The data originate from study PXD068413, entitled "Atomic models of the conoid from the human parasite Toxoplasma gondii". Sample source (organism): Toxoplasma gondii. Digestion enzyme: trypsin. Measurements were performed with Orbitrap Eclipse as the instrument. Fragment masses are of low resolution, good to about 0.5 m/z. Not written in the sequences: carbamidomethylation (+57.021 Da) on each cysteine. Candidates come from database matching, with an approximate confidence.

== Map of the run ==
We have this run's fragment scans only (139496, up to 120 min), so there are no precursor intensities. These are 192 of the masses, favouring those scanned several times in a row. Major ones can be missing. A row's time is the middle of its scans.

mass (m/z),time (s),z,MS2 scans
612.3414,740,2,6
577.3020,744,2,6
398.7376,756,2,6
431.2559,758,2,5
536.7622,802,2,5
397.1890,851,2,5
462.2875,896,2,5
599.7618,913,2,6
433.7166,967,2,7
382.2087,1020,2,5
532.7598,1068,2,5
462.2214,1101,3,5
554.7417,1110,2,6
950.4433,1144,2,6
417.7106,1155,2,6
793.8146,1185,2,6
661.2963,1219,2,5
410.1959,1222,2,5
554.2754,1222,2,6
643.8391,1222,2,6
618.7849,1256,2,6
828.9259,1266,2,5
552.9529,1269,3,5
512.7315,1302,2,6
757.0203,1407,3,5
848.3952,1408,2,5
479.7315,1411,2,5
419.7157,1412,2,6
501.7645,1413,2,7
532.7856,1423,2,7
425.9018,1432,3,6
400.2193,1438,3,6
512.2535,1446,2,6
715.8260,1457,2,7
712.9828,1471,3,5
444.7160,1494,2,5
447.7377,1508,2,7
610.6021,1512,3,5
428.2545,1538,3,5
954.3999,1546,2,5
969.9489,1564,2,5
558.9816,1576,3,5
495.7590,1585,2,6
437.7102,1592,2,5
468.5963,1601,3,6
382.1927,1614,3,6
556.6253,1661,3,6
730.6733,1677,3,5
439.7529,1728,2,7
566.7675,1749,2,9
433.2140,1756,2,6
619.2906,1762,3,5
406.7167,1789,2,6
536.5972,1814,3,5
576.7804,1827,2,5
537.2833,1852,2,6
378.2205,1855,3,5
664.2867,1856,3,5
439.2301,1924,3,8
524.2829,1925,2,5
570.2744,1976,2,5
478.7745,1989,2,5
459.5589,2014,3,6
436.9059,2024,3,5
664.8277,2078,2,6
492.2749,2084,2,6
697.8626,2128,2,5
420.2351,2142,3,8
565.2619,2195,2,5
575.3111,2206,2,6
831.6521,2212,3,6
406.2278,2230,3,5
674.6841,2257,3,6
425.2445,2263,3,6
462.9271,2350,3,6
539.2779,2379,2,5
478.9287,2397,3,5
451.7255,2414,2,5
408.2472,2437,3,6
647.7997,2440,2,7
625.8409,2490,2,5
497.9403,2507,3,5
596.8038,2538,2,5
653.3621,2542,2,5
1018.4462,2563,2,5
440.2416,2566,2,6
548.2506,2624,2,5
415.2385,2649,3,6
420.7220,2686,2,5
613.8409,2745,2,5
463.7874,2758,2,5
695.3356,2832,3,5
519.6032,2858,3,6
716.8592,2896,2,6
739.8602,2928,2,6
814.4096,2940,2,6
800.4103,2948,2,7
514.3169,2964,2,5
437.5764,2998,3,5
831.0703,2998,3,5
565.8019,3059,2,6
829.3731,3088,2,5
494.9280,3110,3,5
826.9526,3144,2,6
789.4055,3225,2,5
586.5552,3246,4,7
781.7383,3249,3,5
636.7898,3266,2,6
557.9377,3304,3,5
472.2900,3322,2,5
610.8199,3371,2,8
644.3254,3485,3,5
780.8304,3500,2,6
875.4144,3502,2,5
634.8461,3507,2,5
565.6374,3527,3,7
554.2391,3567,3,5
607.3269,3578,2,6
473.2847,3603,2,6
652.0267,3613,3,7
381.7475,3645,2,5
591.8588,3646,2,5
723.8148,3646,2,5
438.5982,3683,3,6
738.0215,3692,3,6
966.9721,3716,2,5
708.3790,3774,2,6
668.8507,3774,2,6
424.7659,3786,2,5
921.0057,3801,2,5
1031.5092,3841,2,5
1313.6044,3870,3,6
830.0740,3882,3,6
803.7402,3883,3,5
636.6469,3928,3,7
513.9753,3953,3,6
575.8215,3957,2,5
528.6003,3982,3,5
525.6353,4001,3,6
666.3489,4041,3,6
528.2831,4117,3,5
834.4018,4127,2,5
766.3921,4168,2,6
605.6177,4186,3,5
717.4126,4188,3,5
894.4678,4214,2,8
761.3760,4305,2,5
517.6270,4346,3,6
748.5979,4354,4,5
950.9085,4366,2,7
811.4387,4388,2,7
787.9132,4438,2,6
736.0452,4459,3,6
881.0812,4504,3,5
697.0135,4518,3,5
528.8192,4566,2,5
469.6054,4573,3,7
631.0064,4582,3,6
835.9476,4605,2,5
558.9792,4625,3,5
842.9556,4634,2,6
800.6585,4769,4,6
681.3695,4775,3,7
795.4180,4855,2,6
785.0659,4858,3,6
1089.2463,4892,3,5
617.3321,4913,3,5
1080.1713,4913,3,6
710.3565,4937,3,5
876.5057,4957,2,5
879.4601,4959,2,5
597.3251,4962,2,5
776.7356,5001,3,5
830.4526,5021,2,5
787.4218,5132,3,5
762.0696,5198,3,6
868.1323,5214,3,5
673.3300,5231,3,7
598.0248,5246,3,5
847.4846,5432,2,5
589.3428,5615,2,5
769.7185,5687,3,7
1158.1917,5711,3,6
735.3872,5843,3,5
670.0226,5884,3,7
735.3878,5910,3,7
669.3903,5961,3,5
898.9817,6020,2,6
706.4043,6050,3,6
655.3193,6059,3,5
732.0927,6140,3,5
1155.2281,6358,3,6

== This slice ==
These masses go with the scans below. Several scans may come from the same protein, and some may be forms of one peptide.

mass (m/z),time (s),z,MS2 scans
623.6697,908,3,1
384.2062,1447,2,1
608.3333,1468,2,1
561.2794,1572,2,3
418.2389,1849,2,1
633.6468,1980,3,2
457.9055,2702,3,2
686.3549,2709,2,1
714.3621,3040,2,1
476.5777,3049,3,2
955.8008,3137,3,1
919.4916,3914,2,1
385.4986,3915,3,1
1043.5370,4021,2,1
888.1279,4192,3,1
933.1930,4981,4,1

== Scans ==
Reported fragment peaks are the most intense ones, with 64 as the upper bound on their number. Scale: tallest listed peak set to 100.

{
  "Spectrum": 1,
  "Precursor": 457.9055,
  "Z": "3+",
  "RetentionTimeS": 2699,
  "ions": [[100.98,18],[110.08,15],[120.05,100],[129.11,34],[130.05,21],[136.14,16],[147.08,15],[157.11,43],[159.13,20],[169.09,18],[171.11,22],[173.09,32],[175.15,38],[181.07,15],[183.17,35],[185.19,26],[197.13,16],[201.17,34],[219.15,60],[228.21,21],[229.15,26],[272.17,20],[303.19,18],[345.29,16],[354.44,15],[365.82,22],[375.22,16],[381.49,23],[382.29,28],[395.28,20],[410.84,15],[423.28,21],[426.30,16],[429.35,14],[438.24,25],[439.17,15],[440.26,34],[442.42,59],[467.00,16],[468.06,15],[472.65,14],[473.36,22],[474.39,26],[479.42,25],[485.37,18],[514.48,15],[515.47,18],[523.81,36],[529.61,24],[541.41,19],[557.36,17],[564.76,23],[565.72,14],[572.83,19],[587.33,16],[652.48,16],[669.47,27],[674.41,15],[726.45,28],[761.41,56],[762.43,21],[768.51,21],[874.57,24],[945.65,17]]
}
Best candidate: LDPTALSSFHQR 99%
From: 3-hydroxyacyl-CoA dehydrogenase, NAD binding domain-containing protein (TGME49_232090, A0A125YLX3)
Ion assignments: 175.15: y1 | 303.19: y2 | 440.26: y3 | 587.33: y4 | 674.41: y5 | 761.41: y6 | 381.49: y6 2+ | 874.57: y7 | 945.65: y8 | 473.36: y8 2+ | 523.81: y9 2+ | 229.15: b2 | 467.00: b9 2+ | 157.11: y1-H2O | 423.28: y3-NH3 | 201.17: a2 | 110.08: H immonium | 120.05: F immonium | 762.43: y6 13C

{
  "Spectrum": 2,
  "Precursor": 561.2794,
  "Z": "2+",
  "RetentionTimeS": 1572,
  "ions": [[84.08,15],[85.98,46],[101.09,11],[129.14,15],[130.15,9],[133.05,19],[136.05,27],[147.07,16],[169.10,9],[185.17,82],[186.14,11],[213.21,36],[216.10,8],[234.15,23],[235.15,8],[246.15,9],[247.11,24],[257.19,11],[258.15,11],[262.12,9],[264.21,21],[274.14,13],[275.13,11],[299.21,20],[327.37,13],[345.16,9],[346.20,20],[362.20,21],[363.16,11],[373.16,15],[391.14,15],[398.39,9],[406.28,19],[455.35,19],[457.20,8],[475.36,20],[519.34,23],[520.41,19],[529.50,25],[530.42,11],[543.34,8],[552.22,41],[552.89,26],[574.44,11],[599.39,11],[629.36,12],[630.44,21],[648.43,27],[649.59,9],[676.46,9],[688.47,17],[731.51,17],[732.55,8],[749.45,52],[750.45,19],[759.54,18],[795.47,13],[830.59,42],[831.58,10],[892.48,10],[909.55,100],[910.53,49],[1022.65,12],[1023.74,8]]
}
Best candidate: VLCTELGDSK 99%
From: 3-hydroxyacyl-CoA dehydrogenase, NAD binding domain-containing protein (TGME49_232090, A0A125YLX3)
Ion assignments: 147.07: y1 | 234.15: y2 | 406.28: y4 | 519.34: y5 | 648.43: y6 | 749.45: y7 | 909.55: y8 | 455.35: y8 2+ | 1022.65: y9 | 213.21: b2 | 373.16: b3 | 129.14: y1-H2O | 892.48: y8-NH3 | 185.17: a2 | 688.47: a6 | 552.22: prec-H2O 2+ | 85.98: L/I immonium | 649.59: y6 13C | 750.45: y7 13C | 910.53: y8 13C | 1023.74: y9 13C

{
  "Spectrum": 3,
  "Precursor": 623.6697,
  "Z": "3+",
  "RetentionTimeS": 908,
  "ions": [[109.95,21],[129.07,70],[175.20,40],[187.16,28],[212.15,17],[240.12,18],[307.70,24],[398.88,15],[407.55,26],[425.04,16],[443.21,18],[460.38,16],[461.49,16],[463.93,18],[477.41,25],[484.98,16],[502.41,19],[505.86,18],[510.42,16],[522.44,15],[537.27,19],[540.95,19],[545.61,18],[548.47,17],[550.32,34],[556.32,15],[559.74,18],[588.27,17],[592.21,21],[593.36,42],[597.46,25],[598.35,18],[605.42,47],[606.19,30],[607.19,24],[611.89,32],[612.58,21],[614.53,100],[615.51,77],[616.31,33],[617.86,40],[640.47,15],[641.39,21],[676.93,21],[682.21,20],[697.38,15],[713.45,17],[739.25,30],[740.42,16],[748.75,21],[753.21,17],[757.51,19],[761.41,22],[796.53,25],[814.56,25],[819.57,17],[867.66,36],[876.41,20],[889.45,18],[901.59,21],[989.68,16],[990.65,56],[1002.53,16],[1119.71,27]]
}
Best candidate: RLPGSEVGATSTVHSSKR 99%
From: Transmembrane protein (TGME49_205680, S8GN16)
Ion assignments: 175.20: y1 | 477.41: y4 | 614.53: y5 | 713.45: y6 | 814.56: y7 | 901.59: y8 | 1002.53: y9 | 537.27: y10 2+ | 640.47: b6 | 796.53: b8 | 398.88: b8 2+ | 867.66: b9 | 484.98: b10 2+ | 460.38: y4-NH3 | 129.07: a1 | 617.86: prec-H2O 3+

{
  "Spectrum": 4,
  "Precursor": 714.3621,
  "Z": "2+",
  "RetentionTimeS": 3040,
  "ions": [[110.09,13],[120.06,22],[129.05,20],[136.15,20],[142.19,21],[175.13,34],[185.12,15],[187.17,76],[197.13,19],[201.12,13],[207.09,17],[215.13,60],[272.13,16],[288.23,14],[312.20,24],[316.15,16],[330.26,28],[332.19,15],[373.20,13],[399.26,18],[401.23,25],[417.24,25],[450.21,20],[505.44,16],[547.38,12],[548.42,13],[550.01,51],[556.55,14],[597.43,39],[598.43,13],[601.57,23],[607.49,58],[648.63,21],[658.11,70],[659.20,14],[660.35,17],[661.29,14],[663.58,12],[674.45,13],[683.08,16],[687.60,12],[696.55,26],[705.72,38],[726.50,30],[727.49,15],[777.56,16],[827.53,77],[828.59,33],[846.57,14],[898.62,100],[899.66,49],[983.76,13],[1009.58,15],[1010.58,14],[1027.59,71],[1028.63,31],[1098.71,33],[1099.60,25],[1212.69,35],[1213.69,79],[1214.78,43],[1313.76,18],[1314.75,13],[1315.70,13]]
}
Best candidate: LTDAEATEFFKR 99%
From: 3-hydroxyacyl-CoA dehydrogenase, NAD binding domain-containing protein (TGME49_232090, A0A125YLX3)
Ion assignments: 175.13: y1 | 597.43: y4 | 726.50: y5 | 827.53: y6 | 898.62: y7 | 1027.59: y8 | 1098.71: y9 | 550.01: y9 2+ | 1213.69: y10 | 607.49: y10 2+ | 1314.75: y11 | 658.11: y11 2+ | 215.13: b2 | 330.26: b3 | 401.23: b4 | 1009.58: y8-H2O | 197.13: b2-H2O | 312.20: b3-H2O | 187.17: a2 | 373.20: a4 | 674.45: a7 | 705.72: prec-H2O 2+ | 120.06: F immonium | 598.43: y4 13C | 727.49: y5 13C | 828.59: y6 13C | 899.66: y7 13C | 1028.63: y8 13C | 1099.60: y9 13C | 1214.78: y10 13C | 1315.70: y11 13C

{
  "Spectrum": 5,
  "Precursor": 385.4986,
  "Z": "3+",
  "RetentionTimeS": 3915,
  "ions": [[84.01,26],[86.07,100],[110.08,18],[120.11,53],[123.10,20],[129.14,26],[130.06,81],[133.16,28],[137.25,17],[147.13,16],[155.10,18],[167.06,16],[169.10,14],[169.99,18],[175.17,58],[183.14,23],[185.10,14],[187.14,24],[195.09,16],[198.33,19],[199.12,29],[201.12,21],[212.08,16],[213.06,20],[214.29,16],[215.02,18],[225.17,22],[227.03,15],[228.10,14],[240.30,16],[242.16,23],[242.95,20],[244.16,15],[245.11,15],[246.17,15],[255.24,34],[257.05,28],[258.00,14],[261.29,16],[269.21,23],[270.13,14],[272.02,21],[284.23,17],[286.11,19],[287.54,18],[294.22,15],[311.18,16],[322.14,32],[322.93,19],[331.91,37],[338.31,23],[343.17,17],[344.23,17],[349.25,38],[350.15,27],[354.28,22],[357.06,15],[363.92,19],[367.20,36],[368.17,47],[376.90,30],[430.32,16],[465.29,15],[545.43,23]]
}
Best candidate: no peptide assigned

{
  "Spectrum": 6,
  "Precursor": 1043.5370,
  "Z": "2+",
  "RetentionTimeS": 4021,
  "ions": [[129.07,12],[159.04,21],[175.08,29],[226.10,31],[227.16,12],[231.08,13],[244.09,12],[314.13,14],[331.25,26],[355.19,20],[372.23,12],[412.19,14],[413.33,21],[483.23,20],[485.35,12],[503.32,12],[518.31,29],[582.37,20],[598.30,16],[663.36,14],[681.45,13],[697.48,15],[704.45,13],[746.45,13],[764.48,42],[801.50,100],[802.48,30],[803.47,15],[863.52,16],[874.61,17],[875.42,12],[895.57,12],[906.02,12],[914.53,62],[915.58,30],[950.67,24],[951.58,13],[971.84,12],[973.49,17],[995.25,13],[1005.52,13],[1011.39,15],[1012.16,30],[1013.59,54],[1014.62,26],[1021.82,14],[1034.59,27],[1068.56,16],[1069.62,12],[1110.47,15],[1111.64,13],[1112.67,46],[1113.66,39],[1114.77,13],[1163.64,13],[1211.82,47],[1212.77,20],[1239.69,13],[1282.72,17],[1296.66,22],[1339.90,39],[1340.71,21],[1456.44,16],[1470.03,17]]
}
Best candidate: none found

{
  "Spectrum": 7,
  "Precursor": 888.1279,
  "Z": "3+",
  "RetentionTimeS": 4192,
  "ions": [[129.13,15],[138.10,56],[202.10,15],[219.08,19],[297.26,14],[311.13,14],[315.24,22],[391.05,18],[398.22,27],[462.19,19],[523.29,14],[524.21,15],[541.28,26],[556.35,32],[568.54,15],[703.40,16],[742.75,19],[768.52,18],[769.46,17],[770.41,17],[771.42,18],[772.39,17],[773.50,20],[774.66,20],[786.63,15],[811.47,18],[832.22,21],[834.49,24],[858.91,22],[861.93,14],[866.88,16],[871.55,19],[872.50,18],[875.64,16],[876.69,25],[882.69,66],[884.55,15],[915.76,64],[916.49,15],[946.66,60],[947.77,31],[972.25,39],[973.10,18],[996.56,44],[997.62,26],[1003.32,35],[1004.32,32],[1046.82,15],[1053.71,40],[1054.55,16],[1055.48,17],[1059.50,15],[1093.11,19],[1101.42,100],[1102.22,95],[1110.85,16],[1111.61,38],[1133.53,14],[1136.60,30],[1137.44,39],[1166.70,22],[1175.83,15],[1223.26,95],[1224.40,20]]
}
Best candidate: AM(ox)GDAPVITQTRPYAFGVTNPVNVK 99%
From: polynucleotide adenylyltransferase (TGME49_226080, S8EXJ5)
Ion assignments: 556.35: y5 | 703.40: y13 2+ | 832.22: y15 2+ | 1003.32: y18 2+ | 1136.60: y21 2+ | 219.08: b2 | 391.05: b4 | 462.19: b5 | 129.13: y1-H2O | 541.28: b6-H2O | 771.42: y7 or b8 | 946.66: y17 2+ or b18 2+ | 1101.42: y20 2+ or b11

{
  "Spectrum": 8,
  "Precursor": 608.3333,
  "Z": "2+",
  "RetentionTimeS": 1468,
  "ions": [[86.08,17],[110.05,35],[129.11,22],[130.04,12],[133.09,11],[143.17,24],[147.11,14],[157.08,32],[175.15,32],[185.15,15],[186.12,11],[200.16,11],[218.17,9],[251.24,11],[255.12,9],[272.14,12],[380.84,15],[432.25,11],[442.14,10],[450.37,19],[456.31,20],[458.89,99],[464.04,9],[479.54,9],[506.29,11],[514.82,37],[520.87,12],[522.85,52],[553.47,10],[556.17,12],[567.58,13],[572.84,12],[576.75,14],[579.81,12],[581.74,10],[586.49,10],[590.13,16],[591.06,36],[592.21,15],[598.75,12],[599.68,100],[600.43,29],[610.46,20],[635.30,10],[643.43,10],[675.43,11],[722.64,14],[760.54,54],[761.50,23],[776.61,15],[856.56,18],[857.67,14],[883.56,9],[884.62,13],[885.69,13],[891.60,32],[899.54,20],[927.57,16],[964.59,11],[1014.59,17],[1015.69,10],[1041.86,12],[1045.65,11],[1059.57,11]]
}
Best candidate: ALDRPGFVANR 99%
From: 3-hydroxyacyl-CoA dehydrogenase, NAD binding domain-containing protein (TGME49_232090, A0A125YLX3)
Ion assignments: 175.15: y1 | 760.54: y7 | 380.84: y7 2+ | 458.89: y8 2+ | 572.84: y10 2+ | 185.15: b2 | 456.31: b4 | 553.47: b5 | 610.46: b6 | 856.56: b8 | 927.57: b9 | 1014.59: y9-NH3 | 157.08: a2 or y1-H2O | 272.14: a3 or y2-NH3 | 899.54: y8-NH3 or a9 | 599.68: prec-H2O 2+ | 86.08: L/I immonium | 761.50: y7 13C | 1015.69: y9-NH3 13C

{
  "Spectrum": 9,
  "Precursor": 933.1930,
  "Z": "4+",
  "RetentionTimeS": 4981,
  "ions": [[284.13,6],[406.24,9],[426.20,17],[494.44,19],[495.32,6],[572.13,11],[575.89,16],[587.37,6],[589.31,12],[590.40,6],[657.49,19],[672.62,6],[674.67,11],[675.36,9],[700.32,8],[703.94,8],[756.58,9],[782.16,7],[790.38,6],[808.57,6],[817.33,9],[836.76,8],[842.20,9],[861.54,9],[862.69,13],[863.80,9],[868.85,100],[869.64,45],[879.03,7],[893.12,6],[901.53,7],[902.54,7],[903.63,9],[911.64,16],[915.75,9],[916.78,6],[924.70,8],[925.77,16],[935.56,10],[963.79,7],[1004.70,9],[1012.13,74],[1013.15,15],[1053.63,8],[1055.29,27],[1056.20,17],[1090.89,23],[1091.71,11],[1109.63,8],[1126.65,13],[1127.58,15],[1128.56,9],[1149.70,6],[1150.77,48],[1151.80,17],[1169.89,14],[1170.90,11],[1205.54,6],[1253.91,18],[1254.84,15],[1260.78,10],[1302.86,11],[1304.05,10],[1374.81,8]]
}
Best candidate: EAETGVEADGPAPPASAASPGFSAFASDVAAAPECLRR 90%
From: 3-hydroxyacyl-CoA dehydrogenase, NAD binding domain-containing protein (TGME49_232090, A0A125YLX3)
Ion assignments: 901.53: y7 | 572.13: y10 2+ | 782.16: y14 2+ | 817.33: y15 2+ | 1055.29: y20 2+ | 703.94: y20 3+ | 1090.89: y21 2+ | 1169.89: y23 2+ | 1205.54: y24 2+ | 1253.91: y25 2+ | 868.85: y26 3+ | 924.70: y28 3+ | 1127.58: b12 | 903.63: b20 2+ | 426.20: y3-H2O | 1128.56: b12 13C

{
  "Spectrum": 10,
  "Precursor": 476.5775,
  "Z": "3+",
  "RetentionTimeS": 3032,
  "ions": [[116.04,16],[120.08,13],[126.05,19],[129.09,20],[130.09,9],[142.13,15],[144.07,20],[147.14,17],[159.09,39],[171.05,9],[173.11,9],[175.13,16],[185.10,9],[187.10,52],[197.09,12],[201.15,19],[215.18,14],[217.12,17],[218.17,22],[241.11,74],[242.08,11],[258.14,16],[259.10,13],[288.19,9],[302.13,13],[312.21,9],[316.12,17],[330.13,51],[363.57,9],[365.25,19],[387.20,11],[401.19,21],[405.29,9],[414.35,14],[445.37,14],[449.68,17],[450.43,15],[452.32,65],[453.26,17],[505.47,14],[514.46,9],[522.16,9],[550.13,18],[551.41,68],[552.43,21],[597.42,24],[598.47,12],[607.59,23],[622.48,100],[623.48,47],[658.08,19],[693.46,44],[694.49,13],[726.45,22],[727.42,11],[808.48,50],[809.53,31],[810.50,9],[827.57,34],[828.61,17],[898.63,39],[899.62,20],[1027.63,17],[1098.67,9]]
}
The same neutral mass as scan 4, at another charge and at about the same time. Shared peaks include scan 4's y5, y6, y7, y8, y9, y9 2+, y10 2+ and y11 2+.
Best candidate: LTDAEATEFFKR 99%
From: 3-hydroxyacyl-CoA dehydrogenase, NAD binding domain-containing protein (TGME49_232090, A0A125YLX3)
Ion assignments: 175.13: y1 | 450.43: y3 | 597.42: y4 | 726.45: y5 | 827.57: y6 | 414.35: y6 2+ | 898.63: y7 | 449.68: y7 2+ | 1027.63: y8 | 514.46: y8 2+ | 1098.67: y9 | 550.13: y9 2+ | 607.59: y10 2+ | 658.08: y11 2+ | 215.18: b2 | 330.13: b3 | 401.19: b4 | 197.09: b2-H2O | 312.21: b3-H2O | 187.10: a2 | 302.13: a3 | 120.08: F immonium | 598.47: y4 13C | 727.42: y5 13C | 828.61: y6 13C | 899.62: y7 13C

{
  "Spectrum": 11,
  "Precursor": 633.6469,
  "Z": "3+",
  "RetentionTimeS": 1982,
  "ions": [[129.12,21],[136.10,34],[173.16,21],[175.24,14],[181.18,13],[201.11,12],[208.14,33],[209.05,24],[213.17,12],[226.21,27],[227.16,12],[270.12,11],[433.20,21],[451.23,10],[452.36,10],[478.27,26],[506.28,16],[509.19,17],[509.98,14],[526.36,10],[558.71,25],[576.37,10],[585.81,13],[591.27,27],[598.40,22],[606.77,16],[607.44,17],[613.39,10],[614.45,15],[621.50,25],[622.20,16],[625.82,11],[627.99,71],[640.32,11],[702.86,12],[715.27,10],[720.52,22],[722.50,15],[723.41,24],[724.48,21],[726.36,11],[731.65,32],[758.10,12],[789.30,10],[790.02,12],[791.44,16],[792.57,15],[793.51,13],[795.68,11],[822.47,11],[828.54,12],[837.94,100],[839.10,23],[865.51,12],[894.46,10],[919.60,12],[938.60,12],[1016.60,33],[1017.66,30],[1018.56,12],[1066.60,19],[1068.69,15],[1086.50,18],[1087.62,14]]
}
Best candidate: no reliable match

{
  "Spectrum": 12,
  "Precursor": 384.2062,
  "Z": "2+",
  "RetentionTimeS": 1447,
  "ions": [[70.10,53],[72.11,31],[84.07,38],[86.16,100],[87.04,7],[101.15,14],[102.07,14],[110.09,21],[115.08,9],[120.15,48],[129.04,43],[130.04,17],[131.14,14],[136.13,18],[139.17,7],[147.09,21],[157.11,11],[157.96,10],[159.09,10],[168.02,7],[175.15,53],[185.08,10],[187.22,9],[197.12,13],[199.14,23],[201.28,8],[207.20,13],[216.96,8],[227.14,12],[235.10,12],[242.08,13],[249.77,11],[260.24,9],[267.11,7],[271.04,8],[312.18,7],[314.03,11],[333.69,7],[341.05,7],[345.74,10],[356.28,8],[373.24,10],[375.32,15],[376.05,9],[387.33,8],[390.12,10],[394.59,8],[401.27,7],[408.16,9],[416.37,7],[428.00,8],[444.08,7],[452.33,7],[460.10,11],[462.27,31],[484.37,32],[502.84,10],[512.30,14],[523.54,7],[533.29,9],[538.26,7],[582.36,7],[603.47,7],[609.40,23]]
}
Best candidate: ASFSLSR 50%; else something unlisted 50%
From: Transcriptional repressor TCF25 (TGME49_290240, S8G8F1), if the peptide is right
Ion assignments: 175.15: y1 | 462.27: y4 | 609.40: y5 | 157.11: y1-H2O | 86.16: L/I immonium | 120.15: F immonium

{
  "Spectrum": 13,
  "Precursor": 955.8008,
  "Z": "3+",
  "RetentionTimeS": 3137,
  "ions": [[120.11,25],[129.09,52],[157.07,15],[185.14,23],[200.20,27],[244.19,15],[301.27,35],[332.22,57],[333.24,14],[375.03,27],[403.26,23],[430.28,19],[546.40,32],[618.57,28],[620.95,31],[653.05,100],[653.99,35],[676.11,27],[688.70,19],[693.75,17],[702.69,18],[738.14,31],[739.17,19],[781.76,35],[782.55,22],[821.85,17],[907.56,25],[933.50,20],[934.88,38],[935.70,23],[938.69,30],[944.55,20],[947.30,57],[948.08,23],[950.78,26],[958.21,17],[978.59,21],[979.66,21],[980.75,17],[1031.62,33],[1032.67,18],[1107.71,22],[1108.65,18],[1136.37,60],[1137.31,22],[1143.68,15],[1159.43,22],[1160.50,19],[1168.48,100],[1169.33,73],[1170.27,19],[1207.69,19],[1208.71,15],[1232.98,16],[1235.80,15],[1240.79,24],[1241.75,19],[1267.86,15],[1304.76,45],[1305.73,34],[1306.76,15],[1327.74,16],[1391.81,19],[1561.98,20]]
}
Best candidate: ALFAKPTLSYSSHASPPGM(ox)SASDGSGGLR 90%
From: 3-hydroxyacyl-CoA dehydrogenase, NAD binding domain-containing protein (TGME49_232090, A0A125YLX3)
Ion assignments: 546.40: y6 | 375.03: y8 2+ | 1207.69: y13 | 1304.76: y14 | 653.05: y14 2+ | 1391.81: y15 | 1168.48: y24 2+ | 1267.86: y26 2+ | 185.14: b2 | 332.22: b3 | 403.26: b4 | 702.69: b13 2+ | 738.14: b14 2+ | 1561.98: b15 | 781.76: b15 2+ | 1232.98: b25 2+ | 157.07: a2 or y1-H2O | 120.11: F immonium | 1208.71: y13 13C | 1305.73: y14 13C

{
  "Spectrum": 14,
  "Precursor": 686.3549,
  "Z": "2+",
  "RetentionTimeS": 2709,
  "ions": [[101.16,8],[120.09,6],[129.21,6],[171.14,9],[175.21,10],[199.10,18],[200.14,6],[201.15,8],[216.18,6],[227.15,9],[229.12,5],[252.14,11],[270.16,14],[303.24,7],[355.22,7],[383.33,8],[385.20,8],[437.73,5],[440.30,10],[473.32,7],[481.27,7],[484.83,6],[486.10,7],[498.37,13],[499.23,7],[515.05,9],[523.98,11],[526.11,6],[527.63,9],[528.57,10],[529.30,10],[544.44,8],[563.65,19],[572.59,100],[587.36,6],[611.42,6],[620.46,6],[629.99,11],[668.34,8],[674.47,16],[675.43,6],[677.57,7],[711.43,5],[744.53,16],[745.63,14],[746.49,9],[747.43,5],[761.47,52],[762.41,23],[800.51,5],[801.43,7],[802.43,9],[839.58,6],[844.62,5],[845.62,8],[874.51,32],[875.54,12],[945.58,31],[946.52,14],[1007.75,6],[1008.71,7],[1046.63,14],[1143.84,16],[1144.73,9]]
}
The same neutral mass as scan 1, at another charge and at about the same time. Recurring here: scan 1's y3, y4, y5, y6, y7, y8, y8 2+ and y9 2+.
Best candidate: LDPTALSSFHQR 99%
From: 3-hydroxyacyl-CoA dehydrogenase, NAD binding domain-containing protein (TGME49_232090, A0A125YLX3)
Ion assignments: 175.21: y1 | 303.24: y2 | 440.30: y3 | 587.36: y4 | 674.47: y5 | 761.47: y6 | 874.51: y7 | 437.73: y7 2+ | 945.58: y8 | 473.32: y8 2+ | 1046.63: y9 | 523.98: y9 2+ | 1143.84: y10 | 572.59: y10 2+ | 629.99: y11 2+ | 229.12: b2 | 498.37: b5 | 611.42: b6 | 744.53: y6-NH3 | 515.05: y9-H2O 2+ | 481.27: b5-NH3 | 201.15: a2 | 677.57: prec-H2O 2+ | 120.09: F immonium | 675.43: y5 13C | 762.41: y6 13C | 875.54: y7 13C | 946.52: y8 13C | 1144.73: y10 13C

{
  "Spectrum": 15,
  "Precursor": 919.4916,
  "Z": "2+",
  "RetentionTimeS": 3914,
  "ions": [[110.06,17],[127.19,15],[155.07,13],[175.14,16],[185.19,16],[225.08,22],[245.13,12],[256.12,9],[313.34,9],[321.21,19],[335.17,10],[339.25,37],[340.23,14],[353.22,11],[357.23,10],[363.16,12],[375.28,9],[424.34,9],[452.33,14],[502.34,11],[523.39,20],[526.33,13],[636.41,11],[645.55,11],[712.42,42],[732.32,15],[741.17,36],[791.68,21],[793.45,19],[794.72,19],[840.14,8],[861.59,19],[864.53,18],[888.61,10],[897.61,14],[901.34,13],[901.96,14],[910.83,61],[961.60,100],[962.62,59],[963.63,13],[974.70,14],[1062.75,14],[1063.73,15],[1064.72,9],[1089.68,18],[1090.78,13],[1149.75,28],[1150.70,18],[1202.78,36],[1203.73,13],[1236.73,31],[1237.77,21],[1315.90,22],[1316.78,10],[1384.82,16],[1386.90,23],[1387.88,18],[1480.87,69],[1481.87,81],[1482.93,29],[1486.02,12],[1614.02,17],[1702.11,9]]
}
Best candidate: HSQVALLDISETQLQR 99%
From: 3-hydroxyacyl-CoA dehydrogenase, NAD binding domain-containing protein (TGME49_232090, A0A125YLX3)
Ion assignments: 175.14: y1 | 645.55: y5 | 861.59: y7 | 974.70: y8 | 1089.68: y9 | 1202.78: y10 | 1315.90: y11 | 1386.90: y12 | 1486.02: y13 | 1614.02: y14 | 225.08: b2 | 353.22: b3 | 452.33: b4 | 523.39: b5 | 636.41: b6 | 864.53: b8 | 1064.72: b10 | 335.17: b3-H2O | 424.34: a4 | 910.83: prec-H2O 2+ | 1090.78: y9 13C | 1203.73: y10 13C | 1316.78: y11 13C | 1387.88: y12 13C

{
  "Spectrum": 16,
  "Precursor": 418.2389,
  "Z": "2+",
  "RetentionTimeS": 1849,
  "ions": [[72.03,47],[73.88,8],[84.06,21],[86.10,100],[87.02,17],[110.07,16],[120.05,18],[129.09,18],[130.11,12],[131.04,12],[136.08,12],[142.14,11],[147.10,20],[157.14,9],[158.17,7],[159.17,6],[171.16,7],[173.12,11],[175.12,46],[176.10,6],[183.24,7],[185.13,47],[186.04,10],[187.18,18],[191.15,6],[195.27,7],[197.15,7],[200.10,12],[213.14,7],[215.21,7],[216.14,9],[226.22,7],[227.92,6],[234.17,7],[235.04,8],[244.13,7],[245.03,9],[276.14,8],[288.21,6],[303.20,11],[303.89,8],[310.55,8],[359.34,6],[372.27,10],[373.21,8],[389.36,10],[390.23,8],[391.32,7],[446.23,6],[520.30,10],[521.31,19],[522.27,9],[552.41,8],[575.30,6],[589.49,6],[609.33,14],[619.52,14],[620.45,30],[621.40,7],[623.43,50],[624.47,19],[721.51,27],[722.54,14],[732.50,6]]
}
Best candidate: unidentified

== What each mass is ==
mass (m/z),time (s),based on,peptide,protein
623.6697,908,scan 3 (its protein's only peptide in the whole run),RLPGSEVGATSTVHSSKR,Transmembrane protein (S8GN16) (rests on one peptide)
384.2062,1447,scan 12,ASFSLSR (only a guess),"Transcriptional repressor TCF25 (S8G8F1), if the peptide is right"
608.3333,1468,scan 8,ALDRPGFVANR,"3-hydroxyacyl-CoA dehydrogenase, NAD binding domain-containing protein (A0A125YLX3)"
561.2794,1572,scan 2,VLCTELGDSK,"3-hydroxyacyl-CoA dehydrogenase, NAD binding domain-containing protein (A0A125YLX3)"
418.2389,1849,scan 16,unlabelled,-
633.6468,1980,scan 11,unlabelled,-
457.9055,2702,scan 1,LDPTALSSFHQR,"3-hydroxyacyl-CoA dehydrogenase, NAD binding domain-containing protein (A0A125YLX3)"
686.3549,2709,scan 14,LDPTALSSFHQR,"3-hydroxyacyl-CoA dehydrogenase, NAD binding domain-containing protein (A0A125YLX3)"
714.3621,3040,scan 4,LTDAEATEFFKR,"3-hydroxyacyl-CoA dehydrogenase, NAD binding domain-containing protein (A0A125YLX3)"
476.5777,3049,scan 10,LTDAEATEFFKR,"3-hydroxyacyl-CoA dehydrogenase, NAD binding domain-containing protein (A0A125YLX3)"
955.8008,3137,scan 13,ALFAKPTLSYSSHASPPGM(ox)SASDGSGGLR,"3-hydroxyacyl-CoA dehydrogenase, NAD binding domain-containing protein (A0A125YLX3)"
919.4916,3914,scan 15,HSQVALLDISETQLQR,"3-hydroxyacyl-CoA dehydrogenase, NAD binding domain-containing protein (A0A125YLX3)"
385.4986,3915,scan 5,unlabelled,-
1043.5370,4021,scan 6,unlabelled,-
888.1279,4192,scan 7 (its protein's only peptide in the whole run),AM(ox)GDAPVITQTRPYAFGVTNPVNVK,polynucleotide adenylyltransferase (S8EXJ5) (rests on one peptide)
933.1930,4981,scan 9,EAETGVEADGPAPPASAASPGFSAFASDVAAAPECLRR,"3-hydroxyacyl-CoA dehydrogenase, NAD binding domain-containing protein (A0A125YLX3)"

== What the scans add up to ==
- Scans 1, 2, 4, 8, 9, 10, 13, 14 and 15: 7 peptides of 3-hydroxyacyl-CoA dehydrogenase, NAD binding domain-containing protein (TGME49_232090, A0A125YLX3). These scans cover residues 159-174, 192-203, 209-220, 222-250, 268-305, 404-414 and 469-478 of its 509 residues.